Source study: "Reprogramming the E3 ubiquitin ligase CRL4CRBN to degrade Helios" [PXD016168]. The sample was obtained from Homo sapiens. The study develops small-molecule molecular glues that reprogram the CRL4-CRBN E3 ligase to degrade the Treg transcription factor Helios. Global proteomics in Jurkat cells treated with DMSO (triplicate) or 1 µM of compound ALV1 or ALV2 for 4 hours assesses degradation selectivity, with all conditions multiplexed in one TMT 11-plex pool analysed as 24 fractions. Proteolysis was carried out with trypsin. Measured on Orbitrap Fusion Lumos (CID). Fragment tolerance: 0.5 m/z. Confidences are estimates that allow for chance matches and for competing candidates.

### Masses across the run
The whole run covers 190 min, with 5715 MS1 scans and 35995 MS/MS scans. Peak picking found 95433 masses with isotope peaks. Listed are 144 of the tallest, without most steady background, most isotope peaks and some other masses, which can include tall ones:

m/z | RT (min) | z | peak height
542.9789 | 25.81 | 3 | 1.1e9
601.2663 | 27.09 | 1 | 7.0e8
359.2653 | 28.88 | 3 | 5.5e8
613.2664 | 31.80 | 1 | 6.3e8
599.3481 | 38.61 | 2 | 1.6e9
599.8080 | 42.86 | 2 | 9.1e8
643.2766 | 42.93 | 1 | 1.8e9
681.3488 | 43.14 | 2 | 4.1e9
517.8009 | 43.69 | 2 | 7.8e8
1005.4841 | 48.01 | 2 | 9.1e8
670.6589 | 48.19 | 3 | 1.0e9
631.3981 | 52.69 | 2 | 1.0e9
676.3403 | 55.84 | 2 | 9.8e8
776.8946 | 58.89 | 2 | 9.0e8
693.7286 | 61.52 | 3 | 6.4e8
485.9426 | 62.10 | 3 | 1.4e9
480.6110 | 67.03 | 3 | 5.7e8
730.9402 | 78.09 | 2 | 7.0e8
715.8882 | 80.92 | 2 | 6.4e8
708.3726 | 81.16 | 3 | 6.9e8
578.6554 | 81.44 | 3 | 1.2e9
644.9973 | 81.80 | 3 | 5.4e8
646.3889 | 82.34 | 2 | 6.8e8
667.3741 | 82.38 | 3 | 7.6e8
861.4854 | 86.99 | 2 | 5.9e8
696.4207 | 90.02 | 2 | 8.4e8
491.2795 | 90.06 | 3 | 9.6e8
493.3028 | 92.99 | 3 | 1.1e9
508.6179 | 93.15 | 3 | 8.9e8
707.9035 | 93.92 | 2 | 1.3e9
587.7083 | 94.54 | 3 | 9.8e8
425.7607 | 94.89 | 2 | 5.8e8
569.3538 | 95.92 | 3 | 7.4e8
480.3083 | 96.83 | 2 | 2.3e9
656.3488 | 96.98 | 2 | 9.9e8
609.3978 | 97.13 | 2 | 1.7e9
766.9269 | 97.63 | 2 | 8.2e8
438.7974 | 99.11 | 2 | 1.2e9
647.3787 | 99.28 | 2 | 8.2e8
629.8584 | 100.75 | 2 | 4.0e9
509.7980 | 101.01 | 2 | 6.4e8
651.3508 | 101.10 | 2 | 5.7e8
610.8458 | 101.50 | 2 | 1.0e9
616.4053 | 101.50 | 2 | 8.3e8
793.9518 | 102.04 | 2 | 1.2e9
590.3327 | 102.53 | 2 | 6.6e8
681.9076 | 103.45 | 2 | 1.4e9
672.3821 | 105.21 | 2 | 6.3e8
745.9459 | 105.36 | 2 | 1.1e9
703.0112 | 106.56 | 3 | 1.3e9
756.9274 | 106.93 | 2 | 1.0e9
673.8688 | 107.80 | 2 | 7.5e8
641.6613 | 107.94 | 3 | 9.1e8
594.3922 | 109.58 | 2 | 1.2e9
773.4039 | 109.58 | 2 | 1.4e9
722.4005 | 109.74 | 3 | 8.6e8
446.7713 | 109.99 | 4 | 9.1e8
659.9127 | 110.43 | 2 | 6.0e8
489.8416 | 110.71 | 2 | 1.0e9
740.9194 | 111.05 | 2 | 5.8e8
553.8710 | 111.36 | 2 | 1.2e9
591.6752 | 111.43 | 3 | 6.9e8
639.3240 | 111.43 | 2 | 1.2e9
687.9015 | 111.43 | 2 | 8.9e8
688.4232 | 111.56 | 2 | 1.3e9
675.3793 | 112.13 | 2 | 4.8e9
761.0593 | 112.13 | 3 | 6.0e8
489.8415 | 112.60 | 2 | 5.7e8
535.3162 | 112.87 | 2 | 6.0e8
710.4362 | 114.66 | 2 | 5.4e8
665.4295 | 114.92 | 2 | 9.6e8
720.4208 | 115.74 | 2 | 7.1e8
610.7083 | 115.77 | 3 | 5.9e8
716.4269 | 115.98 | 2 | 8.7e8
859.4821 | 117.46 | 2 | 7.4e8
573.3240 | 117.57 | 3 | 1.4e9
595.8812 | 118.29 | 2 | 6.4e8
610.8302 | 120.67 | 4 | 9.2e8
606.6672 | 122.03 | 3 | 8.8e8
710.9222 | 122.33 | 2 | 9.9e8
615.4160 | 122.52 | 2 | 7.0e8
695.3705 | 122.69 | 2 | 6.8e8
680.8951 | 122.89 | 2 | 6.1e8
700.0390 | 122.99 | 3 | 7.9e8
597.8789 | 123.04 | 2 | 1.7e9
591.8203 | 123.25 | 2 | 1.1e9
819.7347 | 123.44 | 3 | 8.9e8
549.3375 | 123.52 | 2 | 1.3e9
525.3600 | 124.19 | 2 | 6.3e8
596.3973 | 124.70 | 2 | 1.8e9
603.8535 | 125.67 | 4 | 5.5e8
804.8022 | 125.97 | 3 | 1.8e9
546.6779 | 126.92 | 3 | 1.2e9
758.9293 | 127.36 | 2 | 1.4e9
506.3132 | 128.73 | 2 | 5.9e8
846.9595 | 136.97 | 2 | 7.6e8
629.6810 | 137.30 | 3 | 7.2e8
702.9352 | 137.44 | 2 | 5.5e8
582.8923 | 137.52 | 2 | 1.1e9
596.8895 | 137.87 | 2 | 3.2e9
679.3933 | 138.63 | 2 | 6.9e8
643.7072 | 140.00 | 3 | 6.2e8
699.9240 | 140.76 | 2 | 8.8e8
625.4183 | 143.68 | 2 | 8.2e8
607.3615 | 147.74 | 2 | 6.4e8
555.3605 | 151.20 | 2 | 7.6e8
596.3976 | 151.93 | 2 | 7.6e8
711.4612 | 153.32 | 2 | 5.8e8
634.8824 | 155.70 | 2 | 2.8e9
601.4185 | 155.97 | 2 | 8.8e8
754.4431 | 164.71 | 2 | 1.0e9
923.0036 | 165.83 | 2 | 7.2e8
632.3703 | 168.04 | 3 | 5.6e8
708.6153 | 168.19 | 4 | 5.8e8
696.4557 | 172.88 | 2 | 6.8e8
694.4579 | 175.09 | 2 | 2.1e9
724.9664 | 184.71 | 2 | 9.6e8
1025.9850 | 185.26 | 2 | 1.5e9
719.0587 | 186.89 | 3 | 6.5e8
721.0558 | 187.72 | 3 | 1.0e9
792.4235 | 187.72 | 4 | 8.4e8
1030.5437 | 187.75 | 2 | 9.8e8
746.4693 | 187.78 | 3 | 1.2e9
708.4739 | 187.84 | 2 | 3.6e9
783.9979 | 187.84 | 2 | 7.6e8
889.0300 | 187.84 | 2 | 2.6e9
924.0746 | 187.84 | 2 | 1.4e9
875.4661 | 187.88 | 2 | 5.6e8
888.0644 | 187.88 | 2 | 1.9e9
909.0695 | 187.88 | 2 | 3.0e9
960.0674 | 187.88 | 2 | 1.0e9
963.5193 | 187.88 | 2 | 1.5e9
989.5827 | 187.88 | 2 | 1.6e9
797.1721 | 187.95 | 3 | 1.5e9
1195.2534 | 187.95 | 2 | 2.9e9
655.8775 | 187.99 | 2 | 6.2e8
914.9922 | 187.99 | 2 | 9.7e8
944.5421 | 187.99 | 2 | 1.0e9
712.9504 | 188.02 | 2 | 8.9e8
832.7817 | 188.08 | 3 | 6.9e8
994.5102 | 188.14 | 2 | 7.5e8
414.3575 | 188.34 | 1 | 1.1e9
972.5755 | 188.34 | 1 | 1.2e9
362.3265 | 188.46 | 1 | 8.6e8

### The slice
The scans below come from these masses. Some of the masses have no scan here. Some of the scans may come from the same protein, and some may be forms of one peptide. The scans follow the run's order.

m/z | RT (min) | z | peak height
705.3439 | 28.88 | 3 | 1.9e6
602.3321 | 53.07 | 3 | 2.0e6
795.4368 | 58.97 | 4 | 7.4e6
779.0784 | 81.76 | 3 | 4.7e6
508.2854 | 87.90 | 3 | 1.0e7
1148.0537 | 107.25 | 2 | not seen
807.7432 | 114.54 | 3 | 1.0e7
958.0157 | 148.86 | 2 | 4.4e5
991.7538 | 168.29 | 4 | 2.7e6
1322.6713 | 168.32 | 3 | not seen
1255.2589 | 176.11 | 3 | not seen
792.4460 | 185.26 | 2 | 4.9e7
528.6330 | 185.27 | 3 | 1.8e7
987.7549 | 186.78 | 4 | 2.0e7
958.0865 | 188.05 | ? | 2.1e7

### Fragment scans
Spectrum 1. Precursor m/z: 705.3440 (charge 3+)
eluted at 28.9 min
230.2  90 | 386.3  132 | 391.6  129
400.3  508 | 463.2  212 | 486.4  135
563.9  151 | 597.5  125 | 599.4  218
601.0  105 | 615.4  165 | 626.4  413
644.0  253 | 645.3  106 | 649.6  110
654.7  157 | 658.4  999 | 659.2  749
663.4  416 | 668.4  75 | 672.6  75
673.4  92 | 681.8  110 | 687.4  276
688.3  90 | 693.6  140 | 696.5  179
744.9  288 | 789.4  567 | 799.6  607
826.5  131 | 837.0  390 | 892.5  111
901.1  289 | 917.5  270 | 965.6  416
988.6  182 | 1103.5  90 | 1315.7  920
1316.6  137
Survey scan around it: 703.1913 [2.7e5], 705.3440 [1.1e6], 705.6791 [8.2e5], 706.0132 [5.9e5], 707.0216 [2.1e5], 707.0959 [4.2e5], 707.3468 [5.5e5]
Matches:
* ALEQK[TMT6plex]PDDAQYYC[Carbamidomethyl]QR: confident, 99%
Annotated peaks:
230.2  90 <none> | 386.3  132 <none> | 391.6  129 <none>
400.3  508 <b5 2+> | 463.2  212 <y3> | 486.4  135 <none>
563.9  151 <b8 2+> | 597.5  125 <none> | 599.4  218 <b9 2+>
601.0  105 <y9-H2O 2+ or y12 3+> | 615.4  165 <none> | 626.4  413 <y4>
644.0  253 <y13 3+> | 645.3  106 <none> | 649.6  110 <y10-H2O 2+>
654.7  157 <b10-H2O 2+> | 658.4  999 <y10 2+> | 659.2  749 <none>
663.4  416 <b10 2+> | 668.4  75 <none> | 672.6  75 <none>
673.4  92 <none> | 681.8  110 <y14 3+> | 687.4  276 <none>
688.3  90 <none> | 693.6  140 <none> | 696.5  179 <none>
744.9  288 <b11 2+> | 789.4  567 <y5> | 799.6  607 <b5>
826.5  131 <b12 2+> | 837.0  390 <y11 2+> | 892.5  111 <none>
901.1  289 <y12 2+> | 917.5  270 <y6> | 965.6  416 <y13 2+>
988.6  182 <y7> | 1103.5  90 <y8> | 1315.7  920 <y10>
1316.6  137 <y10 iso1>

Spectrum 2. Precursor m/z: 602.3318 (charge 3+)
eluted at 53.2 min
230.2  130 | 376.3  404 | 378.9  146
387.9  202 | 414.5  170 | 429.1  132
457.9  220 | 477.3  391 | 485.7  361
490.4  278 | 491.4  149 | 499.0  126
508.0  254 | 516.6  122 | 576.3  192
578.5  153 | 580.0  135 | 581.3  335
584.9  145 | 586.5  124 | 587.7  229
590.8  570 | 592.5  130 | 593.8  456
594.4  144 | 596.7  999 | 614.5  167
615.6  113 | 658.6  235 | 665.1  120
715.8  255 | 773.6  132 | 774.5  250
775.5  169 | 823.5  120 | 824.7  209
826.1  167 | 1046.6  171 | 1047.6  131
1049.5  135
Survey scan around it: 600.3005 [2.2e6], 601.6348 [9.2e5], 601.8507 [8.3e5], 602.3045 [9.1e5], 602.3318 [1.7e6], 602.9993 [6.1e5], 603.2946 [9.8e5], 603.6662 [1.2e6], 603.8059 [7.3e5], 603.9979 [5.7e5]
Matches:
* [TMT6plex]-AAGFPTASVC[Carbamidomethyl]HTK[TMT6plex]: confident, 99%
Annotated peaks:
230.2  130 <none> | 376.3  404 <y1> | 378.9  146 <none>
387.9  202 <b6 2+ or y4 2+> | 414.5  170 <b7-H2O 2+> | 429.1  132 <none>
457.9  220 <b8-H2O 2+> | 477.3  391 <y2> | 485.7  361 <none>
490.4  278 <none> | 491.4  149 <none> | 499.0  126 <none>
508.0  254 <none> | 516.6  122 <y7 2+ or b9 2+> | 576.3  192 <b4>
578.5  153 <none> | 580.0  135 <none> | 581.3  335 <none>
584.9  145 <none> | 586.5  124 <none> | 587.7  229 <none>
590.8  570 <none> | 592.5  130 <none> | 593.8  456 <none>
594.4  144 <none> | 596.7  999 <none> | 614.5  167 <y3>
615.6  113 <none> | 658.6  235 <none> | 665.1  120 <b11 2+>
715.8  255 <b12 2+> | 773.6  132 <none> | 774.5  250 <y4 or b6>
775.5  169 <none> | 823.5  120 <none> | 824.7  209 <none>
826.1  167 <none> | 1046.6  171 <none> | 1047.6  131 <none>
1049.5  135 <none>

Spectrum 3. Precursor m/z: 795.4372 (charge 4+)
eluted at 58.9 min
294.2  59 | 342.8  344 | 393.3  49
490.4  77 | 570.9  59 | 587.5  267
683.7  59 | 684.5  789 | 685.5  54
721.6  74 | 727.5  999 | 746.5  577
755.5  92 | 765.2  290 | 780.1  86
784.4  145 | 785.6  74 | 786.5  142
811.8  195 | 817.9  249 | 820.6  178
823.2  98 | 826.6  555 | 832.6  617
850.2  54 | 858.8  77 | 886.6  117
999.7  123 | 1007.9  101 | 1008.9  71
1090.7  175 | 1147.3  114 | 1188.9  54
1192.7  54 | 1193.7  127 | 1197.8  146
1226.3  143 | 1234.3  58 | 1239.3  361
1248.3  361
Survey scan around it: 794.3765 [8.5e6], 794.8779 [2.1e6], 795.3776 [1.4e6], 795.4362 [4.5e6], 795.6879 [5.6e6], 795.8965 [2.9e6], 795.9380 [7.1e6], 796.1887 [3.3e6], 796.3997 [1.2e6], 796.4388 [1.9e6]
Matches:
* [TMT6plex]-SAGIARPEEGRPVVSGTGNDITTPPNK[TMT6plex]: probable, 90%
Annotated peaks:
294.2  59 <y3 2+> | 342.8  344 <y4 2+> | 393.3  49 <none>
490.4  77 <y2> | 570.9  59 <b9 2+> | 587.5  267 <y3>
683.7  59 <none> | 684.5  789 <y4> | 685.5  54 <y4 iso1>
721.6  74 <none> | 727.5  999 <b20 3+> | 746.5  577 <none>
755.5  92 <none> | 765.2  290 <b21 3+> | 780.1  86 <none>
784.4  145 <none> | 785.6  74 <none> | 786.5  142 <none>
811.8  195 <none> | 817.9  249 <none> | 820.6  178 <none>
823.2  98 <none> | 826.6  555 <none> | 832.6  617 <b23 3+>
850.2  54 <none> | 858.8  77 <none> | 886.6  117 <y6>
999.7  123 <y7> | 1007.9  101 <none> | 1008.9  71 <none>
1090.7  175 <b20 2+> | 1147.3  114 <b21 2+> | 1188.9  54 <none>
1192.7  54 <none> | 1193.7  127 <none> | 1197.8  146 <none>
1226.3  143 <none> | 1234.3  58 <none> | 1239.3  361 <b23-H2O 2+>
1248.3  361 <b23 2+>

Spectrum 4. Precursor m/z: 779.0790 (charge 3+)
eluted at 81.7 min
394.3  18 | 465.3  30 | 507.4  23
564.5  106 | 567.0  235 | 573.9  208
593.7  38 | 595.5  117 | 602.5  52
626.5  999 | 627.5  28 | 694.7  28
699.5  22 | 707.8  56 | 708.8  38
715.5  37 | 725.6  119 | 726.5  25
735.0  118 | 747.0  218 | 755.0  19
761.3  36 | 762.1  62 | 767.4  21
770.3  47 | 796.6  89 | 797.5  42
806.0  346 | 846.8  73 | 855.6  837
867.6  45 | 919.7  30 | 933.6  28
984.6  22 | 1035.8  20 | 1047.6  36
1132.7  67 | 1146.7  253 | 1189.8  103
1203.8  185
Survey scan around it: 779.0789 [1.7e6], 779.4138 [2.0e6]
Matches:
* [TMT6plex]-AASGGSGSENVGPPAAAVPGPLSR: probable, 90%
Annotated peaks:
394.3  18 <none> | 465.3  30 <none> | 507.4  23 <none>
564.5  106 <none> | 567.0  235 <y12 2+> | 573.9  208 <b11 2+>
593.7  38 <none> | 595.5  117 <y13 2+> | 602.5  52 <b12 2+>
626.5  999 <y6> | 627.5  28 <y6 iso1> | 694.7  28 <none>
699.5  22 <none> | 707.8  56 <none> | 708.8  38 <none>
715.5  37 <none> | 725.6  119 <y7> | 726.5  25 <y7 iso1>
735.0  118 <b15 2+> | 747.0  218 <none> | 755.0  19 <none>
761.3  36 <none> | 762.1  62 <none> | 767.4  21 <none>
770.3  47 <none> | 796.6  89 <y8> | 797.5  42 <y8 iso1>
806.0  346 <b17 2+> | 846.8  73 <none> | 855.6  837 <b18 2+>
867.6  45 <y9> | 919.7  30 <none> | 933.6  28 <b9>
984.6  22 <none> | 1035.8  20 <y11> | 1047.6  36 <b10>
1132.7  67 <y12> | 1146.7  253 <b11> | 1189.8  103 <y13>
1203.8  185 <b12>

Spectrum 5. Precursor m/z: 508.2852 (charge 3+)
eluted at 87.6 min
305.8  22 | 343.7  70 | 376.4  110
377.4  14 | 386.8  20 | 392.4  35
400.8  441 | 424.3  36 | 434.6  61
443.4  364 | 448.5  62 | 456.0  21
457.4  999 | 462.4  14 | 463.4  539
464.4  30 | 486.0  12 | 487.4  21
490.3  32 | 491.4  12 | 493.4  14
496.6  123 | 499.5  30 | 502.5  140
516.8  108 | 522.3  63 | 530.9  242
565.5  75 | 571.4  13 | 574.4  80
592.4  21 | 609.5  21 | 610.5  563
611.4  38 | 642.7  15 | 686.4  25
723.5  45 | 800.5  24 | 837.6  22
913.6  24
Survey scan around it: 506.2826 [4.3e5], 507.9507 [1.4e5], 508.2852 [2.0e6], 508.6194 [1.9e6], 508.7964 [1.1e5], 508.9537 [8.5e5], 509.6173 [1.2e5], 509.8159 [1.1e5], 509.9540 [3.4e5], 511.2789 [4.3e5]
Matches:
* [TMT6plex]-GHFDNLFSK[TMT6plex]: confident, 99%
Annotated peaks:
305.8  22 <y3 2+> | 343.7  70 <b4 2+> | 376.4  110 <y1>
377.4  14 <y1 iso1> | 386.8  20 <none> | 392.4  35 <none>
400.8  441 <b5 2+> | 424.3  36 <b2> | 434.6  61 <none>
443.4  364 <none> | 448.5  62 <none> | 456.0  21 <none>
457.4  999 <b6 2+> | 462.4  14 <none> | 463.4  539 <y2>
464.4  30 <y2 iso1> | 486.0  12 <none> | 487.4  21 <none>
490.3  32 <none> | 491.4  12 <none> | 493.4  14 <none>
496.6  123 <none> | 499.5  30 <none> | 502.5  140 <prec-H2O 3+>
516.8  108 <none> | 522.3  63 <none> | 530.9  242 <b7 2+>
565.5  75 <none> | 571.4  13 <b3> | 574.4  80 <b8 2+>
592.4  21 <y3-H2O> | 609.5  21 <none> | 610.5  563 <y3>
611.4  38 <y3 iso1> | 642.7  15 <none> | 686.4  25 <b4>
723.5  45 <y4> | 800.5  24 <b5> | 837.6  22 <y5>
913.6  24 <b6>

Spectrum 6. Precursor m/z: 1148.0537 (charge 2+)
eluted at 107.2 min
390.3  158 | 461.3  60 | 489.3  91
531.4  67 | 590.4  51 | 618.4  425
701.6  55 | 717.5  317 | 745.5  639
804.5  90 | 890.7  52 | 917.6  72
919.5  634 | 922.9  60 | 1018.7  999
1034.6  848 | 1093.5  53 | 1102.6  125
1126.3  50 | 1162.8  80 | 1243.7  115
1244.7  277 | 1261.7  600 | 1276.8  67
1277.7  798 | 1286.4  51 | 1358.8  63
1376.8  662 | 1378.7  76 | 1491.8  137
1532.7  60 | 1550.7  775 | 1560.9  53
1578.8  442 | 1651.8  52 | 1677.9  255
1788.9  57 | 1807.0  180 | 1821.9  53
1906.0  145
Matches:
* [TMT6plex]-C[Carbamidomethyl]VEVSDDQDTGDTLGSVLR: confident, 99%
Annotated peaks:
390.3  158 <b1> | 461.3  60 <a2> | 489.3  91 <b2>
531.4  67 <y5> | 590.4  51 <a3> | 618.4  425 <b3>
701.6  55 <none> | 717.5  317 <b4> | 745.5  639 <y7>
804.5  90 <b5> | 890.7  52 <none> | 917.6  72 <y9>
919.5  634 <b6> | 922.9  60 <none> | 1018.7  999 <y10>
1034.6  848 <b7> | 1093.5  53 <none> | 1102.6  125 <none>
1126.3  50 <none> | 1162.8  80 <b8> | 1243.7  115 <y12-H2O>
1244.7  277 <y12-NH3> | 1261.7  600 <y12> | 1276.8  67 <none>
1277.7  798 <b9> | 1286.4  51 <none> | 1358.8  63 <y13-H2O>
1376.8  662 <y13> | 1378.7  76 <b10> | 1491.8  137 <y14>
1532.7  60 <b12-H2O> | 1550.7  775 <b12> | 1560.9  53 <y15-H2O>
1578.8  442 <y15> | 1651.8  52 <b13> | 1677.9  255 <y16>
1788.9  57 <y17-H2O> | 1807.0  180 <y17> | 1821.9  53 <b15>
1906.0  145 <y18>

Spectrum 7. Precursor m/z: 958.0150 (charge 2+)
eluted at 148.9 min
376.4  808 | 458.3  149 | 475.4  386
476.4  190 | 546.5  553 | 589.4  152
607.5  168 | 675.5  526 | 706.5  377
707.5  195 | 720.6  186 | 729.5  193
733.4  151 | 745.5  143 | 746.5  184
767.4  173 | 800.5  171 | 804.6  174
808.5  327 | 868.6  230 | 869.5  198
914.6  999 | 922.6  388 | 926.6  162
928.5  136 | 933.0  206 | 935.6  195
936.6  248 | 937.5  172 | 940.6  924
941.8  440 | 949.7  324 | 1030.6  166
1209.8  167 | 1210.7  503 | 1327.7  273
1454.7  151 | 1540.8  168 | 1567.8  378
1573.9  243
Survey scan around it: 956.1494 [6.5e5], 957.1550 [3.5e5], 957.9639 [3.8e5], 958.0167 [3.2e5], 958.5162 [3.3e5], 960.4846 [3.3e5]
Matches:
* [TMT6plex]-LTFDT[Formyl]TFSPNTGK[TMT6plex]: unlikely, 15%
* [TMT6plex]-LTFDTT[Formyl]FSPNTGK[TMT6plex]: unlikely, 15%
Annotated peaks (top candidate):
376.4  808 <y1> | 458.3  149 <none> | 475.4  386 <none>
476.4  190 <none> | 546.5  553 <none> | 589.4  152 <none>
607.5  168 <none> | 675.5  526 <none> | 706.5  377 <b4>
707.5  195 <b4 iso1> | 720.6  186 <none> | 729.5  193 <none>
733.4  151 <none> | 745.5  143 <y5> | 746.5  184 <none>
767.4  173 <none> | 800.5  171 <none> | 804.6  174 <none>
808.5  327 <none> | 868.6  230 <none> | 869.5  198 <none>
914.6  999 <none> | 922.6  388 <none> | 926.6  162 <none>
928.5  136 <none> | 933.0  206 <none> | 935.6  195 <none>
936.6  248 <b6> | 937.5  172 <b6 iso1> | 940.6  924 <none>
941.8  440 <none> | 949.7  324 <none> | 1030.6  166 <none>
1209.8  167 <y9> | 1210.7  503 <none> | 1327.7  273 <none>
1454.7  151 <y11-NH3 or a11> | 1540.8  168 <none> | 1567.8  378 <none>
1573.9  243 <none>

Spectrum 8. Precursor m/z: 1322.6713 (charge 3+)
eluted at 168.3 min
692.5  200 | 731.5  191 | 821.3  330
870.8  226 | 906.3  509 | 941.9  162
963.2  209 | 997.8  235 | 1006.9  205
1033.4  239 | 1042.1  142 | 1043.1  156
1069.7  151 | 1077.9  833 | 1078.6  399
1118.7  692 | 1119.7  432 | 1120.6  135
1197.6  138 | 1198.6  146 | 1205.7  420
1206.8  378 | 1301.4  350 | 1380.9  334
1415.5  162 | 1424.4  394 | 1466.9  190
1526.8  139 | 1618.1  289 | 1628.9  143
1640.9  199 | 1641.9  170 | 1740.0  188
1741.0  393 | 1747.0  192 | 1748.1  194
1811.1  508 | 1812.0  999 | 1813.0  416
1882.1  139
Matches:
* [TMT6plex]-GISEDSHLESLQDVGQSAAPTFM[Oxidation]ISPETVTGTGK[TMT6plex] at M+2: likely, 75%
* [TMT6plex]-GISEDSHLESLQ[Deamidated]DVGQSAAPTFM[Oxidation]ISPETVTGTGK[TMT6plex] at M+1: unlikely, 10%
Annotated peaks (top candidate):
692.5  200 <y5> | 731.5  191 <b5> | 821.3  330 <b13 2+>
870.8  226 <b14 2+> | 906.3  509 <y15 2+> | 941.9  162 <none>
963.2  209 <b16 2+> | 997.8  235 <b17-H2O 2+> | 1006.9  205 <b17 2+>
1033.4  239 <none> | 1042.1  142 <b18 2+> | 1043.1  156 <none>
1069.7  151 <none> | 1077.9  833 <b19 2+> | 1078.6  399 <y29 3+>
1118.7  692 <y9> | 1119.7  432 <y9 iso1> | 1120.6  135 <none>
1197.6  138 <b9> | 1198.6  146 <none> | 1205.7  420 <y10>
1206.8  378 <y10 iso1> | 1301.4  350 <none> | 1380.9  334 <none>
1415.5  162 <none> | 1424.4  394 <none> | 1466.9  190 <none>
1526.8  139 <none> | 1618.1  289 <none> | 1628.9  143 <none>
1640.9  199 <b13> | 1641.9  170 <b13 iso1> | 1740.0  188 <b14>
1741.0  393 <none> | 1747.0  192 <none> | 1748.1  194 <none>
1811.1  508 <y15> | 1812.0  999 <none> | 1813.0  416 <none>
1882.1  139 <y16>

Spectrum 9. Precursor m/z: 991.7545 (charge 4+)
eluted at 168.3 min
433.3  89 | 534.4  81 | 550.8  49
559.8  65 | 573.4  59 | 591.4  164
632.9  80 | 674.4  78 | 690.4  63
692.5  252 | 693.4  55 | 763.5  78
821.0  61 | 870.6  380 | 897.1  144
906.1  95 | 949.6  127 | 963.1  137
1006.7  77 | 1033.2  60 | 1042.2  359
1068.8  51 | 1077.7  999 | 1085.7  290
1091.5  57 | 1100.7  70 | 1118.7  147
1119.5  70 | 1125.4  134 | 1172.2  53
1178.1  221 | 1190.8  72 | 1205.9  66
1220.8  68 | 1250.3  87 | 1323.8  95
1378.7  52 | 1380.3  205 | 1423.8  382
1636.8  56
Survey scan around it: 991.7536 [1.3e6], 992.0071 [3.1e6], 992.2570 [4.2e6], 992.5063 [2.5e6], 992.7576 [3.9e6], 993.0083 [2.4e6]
Matches:
* [TMT6plex]-GISEDSHLESLQDVGQSAAPTFM[Oxidation]ISPETVTGTGK[TMT6plex]: probable, 90%
Annotated peaks:
433.3  89 <y2> | 534.4  81 <y3> | 550.8  49 <none>
559.8  65 <y9 2+> | 573.4  59 <y4-H2O> | 591.4  164 <y4>
632.9  80 <none> | 674.4  78 <y5-H2O> | 690.4  63 <none>
692.5  252 <y5> | 693.4  55 <y5 iso1> | 763.5  78 <b12 2+>
821.0  61 <b13 2+> | 870.6  380 <b14 2+> | 897.1  144 <none>
906.1  95 <y15 2+> | 949.6  127 <none> | 963.1  137 <b16 2+>
1006.7  77 <b17 2+> | 1033.2  60 <b18-H2O 2+> | 1042.2  359 <b18 2+>
1068.8  51 <none> | 1077.7  999 <b19 2+> | 1085.7  290 <none>
1091.5  57 <none> | 1100.7  70 <y9-H2O> | 1118.7  147 <y9>
1119.5  70 <none> | 1125.4  134 <none> | 1172.2  53 <none>
1178.1  221 <none> | 1190.8  72 <none> | 1205.9  66 <y10>
1220.8  68 <none> | 1250.3  87 <b22 2+> | 1323.8  95 <b23 2+>
1378.7  52 <none> | 1380.3  205 <b24 2+> | 1423.8  382 <b25 2+>
1636.8  56 <b29 2+>

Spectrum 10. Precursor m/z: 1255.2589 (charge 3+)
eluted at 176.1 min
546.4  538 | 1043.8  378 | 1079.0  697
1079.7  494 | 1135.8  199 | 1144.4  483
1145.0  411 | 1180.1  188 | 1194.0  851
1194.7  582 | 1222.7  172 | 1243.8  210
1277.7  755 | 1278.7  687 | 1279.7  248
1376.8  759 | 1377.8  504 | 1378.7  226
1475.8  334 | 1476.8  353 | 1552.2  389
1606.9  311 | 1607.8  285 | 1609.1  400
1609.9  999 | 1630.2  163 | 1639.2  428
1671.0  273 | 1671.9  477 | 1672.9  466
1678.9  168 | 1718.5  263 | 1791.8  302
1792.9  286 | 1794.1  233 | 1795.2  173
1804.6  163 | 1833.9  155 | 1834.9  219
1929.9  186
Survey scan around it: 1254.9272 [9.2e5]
Matches:
* [TMT6plex]-VSAPYYSSWGTLEYHN[Deamidated]AMVVGTEEAEDGSAGVR at M+1: probable, 85%
Annotated peaks:
546.4  538 <y6> | 1043.8  378 <b16 2+> | 1079.0  697 <b17 2+>
1079.7  494 <none> | 1135.8  199 <b18-H2O 2+> | 1144.4  483 <b18 2+>
1145.0  411 <none> | 1180.1  188 <none> | 1194.0  851 <b19 2+>
1194.7  582 <none> | 1222.7  172 <none> | 1243.8  210 <b20 2+>
1277.7  755 <y13> | 1278.7  687 <y13 iso1> | 1279.7  248 <none>
1376.8  759 <y14> | 1377.8  504 <y14 iso1> | 1378.7  226 <none>
1475.8  334 <y15> | 1476.8  353 <y15 iso1> | 1552.2  389 <b26 2+>
1606.9  311 <y16> | 1607.8  285 <y16 iso1> | 1609.1  400 <b27 2+>
1609.9  999 <none> | 1630.2  163 <none> | 1639.2  428 <y30 2+>
1671.0  273 <b13> | 1671.9  477 <none> | 1672.9  466 <none>
1678.9  168 <none> | 1718.5  263 <none> | 1791.8  302 <none>
1792.9  286 <none> | 1794.1  233 <none> | 1795.2  173 <none>
1804.6  163 <none> | 1833.9  155 <b14> | 1834.9  219 <none>
1929.9  186 <y19>

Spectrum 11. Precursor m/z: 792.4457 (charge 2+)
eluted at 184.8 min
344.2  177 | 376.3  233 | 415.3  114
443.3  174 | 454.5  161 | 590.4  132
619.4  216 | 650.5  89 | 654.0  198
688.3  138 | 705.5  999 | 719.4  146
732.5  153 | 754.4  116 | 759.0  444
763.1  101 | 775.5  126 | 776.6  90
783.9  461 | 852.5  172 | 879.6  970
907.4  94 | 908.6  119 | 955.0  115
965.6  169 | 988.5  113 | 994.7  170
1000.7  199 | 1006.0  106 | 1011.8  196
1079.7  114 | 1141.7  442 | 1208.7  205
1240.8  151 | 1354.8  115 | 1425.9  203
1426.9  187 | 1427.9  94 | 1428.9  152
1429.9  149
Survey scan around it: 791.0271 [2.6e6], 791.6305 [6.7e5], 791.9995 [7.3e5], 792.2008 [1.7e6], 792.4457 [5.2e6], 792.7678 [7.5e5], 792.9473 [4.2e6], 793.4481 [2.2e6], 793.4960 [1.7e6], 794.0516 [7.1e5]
Matches:
* [TMT6plex]-NVFDFLNEK[TMT6plex]: confident, 99%
Annotated peaks:
344.2  177 <b1> | 376.3  233 <y1> | 415.3  114 <a2>
443.3  174 <b2> | 454.5  161 <none> | 590.4  132 <b3>
619.4  216 <y3> | 650.5  89 <none> | 654.0  198 <none>
688.3  138 <none> | 705.5  999 <b4> | 719.4  146 <none>
732.5  153 <y4> | 754.4  116 <none> | 759.0  444 <none>
763.1  101 <none> | 775.5  126 <none> | 776.6  90 <none>
783.9  461 <prec-H2O 2+> | 852.5  172 <b5> | 879.6  970 <y5>
907.4  94 <none> | 908.6  119 <none> | 955.0  115 <none>
965.6  169 <b6> | 988.5  113 <none> | 994.7  170 <y6>
1000.7  199 <none> | 1006.0  106 <none> | 1011.8  196 <none>
1079.7  114 <b7> | 1141.7  442 <y7> | 1208.7  205 <b8>
1240.8  151 <y8> | 1354.8  115 <none> | 1425.9  203 <none>
1426.9  187 <none> | 1427.9  94 <none> | 1428.9  152 <none>
1429.9  149 <none>

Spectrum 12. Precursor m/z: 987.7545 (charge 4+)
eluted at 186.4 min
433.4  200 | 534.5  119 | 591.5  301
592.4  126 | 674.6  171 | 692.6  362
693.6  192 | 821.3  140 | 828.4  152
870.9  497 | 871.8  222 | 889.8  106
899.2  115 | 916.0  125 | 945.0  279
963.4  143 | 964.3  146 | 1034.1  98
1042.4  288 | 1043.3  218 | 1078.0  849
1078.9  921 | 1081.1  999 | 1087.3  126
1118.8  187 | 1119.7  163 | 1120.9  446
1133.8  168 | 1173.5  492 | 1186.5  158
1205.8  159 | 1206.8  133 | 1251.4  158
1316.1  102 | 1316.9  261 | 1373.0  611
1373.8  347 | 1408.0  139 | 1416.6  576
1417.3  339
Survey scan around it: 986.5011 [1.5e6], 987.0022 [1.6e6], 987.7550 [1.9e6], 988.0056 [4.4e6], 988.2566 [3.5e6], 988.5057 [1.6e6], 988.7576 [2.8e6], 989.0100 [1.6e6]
Compared with scan 9, this peptide measures about 16.00 Da lighter. The peaks in common include that scan's b18 2+, b19 2+, y2, y3, y4, y5, y9 and y10. Moved by the same mass, divided by the ion's charge: scan 9's b23 2+ to 1316.1.
Matches:
* [TMT6plex]-GISEDSHLESLQDVGQSAAPTFMISPETVTGTGK[TMT6plex]: probable, 90%
Annotated peaks:
433.4  200 <y2> | 534.5  119 <y3> | 591.5  301 <y4>
592.4  126 <y4 iso1> | 674.6  171 <y5-H2O> | 692.6  362 <y5>
693.6  192 <y5 iso1> | 821.3  140 <b13 2+> | 828.4  152 <none>
870.9  497 <b14 2+> | 871.8  222 <none> | 889.8  106 <none>
899.2  115 <b15 2+> | 916.0  125 <none> | 945.0  279 <none>
963.4  143 <b16 2+> | 964.3  146 <none> | 1034.1  98 <none>
1042.4  288 <b18 2+> | 1043.3  218 <none> | 1078.0  849 <b19 2+>
1078.9  921 <none> | 1081.1  999 <none> | 1087.3  126 <none>
1118.8  187 <y9> | 1119.7  163 <y9 iso1> | 1120.9  446 <none>
1133.8  168 <none> | 1173.5  492 <none> | 1186.5  158 <none>
1205.8  159 <y10> | 1206.8  133 <y10 iso1> | 1251.4  158 <none>
1316.1  102 <b23 2+> | 1316.9  261 <none> | 1373.0  611 <none>
1373.8  347 <none> | 1408.0  139 <none> | 1416.6  576 <none>
1417.3  339 <none>

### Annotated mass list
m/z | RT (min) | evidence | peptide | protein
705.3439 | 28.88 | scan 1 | ALEQK[TMT6plex]PDDAQYYC[Carbamidomethyl]QR | SUGT1
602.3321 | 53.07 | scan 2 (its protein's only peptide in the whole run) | [TMT6plex]-AAGFPTASVC[Carbamidomethyl]HTK[TMT6plex] | HYKK (rests on one peptide)
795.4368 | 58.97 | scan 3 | [TMT6plex]-SAGIARPEEGRPVVSGTGNDITTPPNK[TMT6plex] | a variant or close relative of MAP4
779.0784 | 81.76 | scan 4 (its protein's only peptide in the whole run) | [TMT6plex]-AASGGSGSENVGPPAAAVPGPLSR | TAOK2 (rests on one peptide)
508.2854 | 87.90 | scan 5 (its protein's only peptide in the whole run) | [TMT6plex]-GHFDNLFSK[TMT6plex] | MIS12 (rests on one peptide)
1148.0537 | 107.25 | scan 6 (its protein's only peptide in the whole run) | [TMT6plex]-C[Carbamidomethyl]VEVSDDQDTGDTLGSVLR | UBE3B (rests on one peptide)
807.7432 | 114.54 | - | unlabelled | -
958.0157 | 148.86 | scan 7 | [TMT6plex]-LTFDT[Formyl]TFSPNTGK[TMT6plex] (only a guess) | VDAC2, if the peptide is right
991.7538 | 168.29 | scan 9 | [TMT6plex]-GISEDSHLESLQDVGQSAAPTFM[Oxidation]ISPETVTGTGK[TMT6plex] | MAP4
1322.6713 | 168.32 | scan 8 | [TMT6plex]-GISEDSHLESLQDVGQSAAPTFM[Oxidation]ISPETVTGTGK[TMT6plex] at M+2 (uncertain) | MAP4
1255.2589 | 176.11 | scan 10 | [TMT6plex]-VSAPYYSSWGTLEYHN[Deamidated]AMVVGTEEAEDGSAGVR at M+1 | ZGPAT
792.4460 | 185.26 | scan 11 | [TMT6plex]-NVFDFLNEK[TMT6plex] | ZGPAT
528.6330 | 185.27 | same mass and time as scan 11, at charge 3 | [TMT6plex]-NVFDFLNEK[TMT6plex] | ZGPAT
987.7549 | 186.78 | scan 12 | [TMT6plex]-GISEDSHLESLQDVGQSAAPTFMISPETVTGTGK[TMT6plex] | MAP4
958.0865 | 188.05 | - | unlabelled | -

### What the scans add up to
- Scans 3, 8, 9 and 12: 2 peptides of Microtubule-associated protein 4 (MAP4, P27816) or of its close relatives.
- Scans 10 and 11: 2 peptides of Zinc finger CCCH-type with G patch domain-containing protein (ZGPAT, Q8N5A5). These scans cover residues 134-166 and 413-421 of its 531 residues.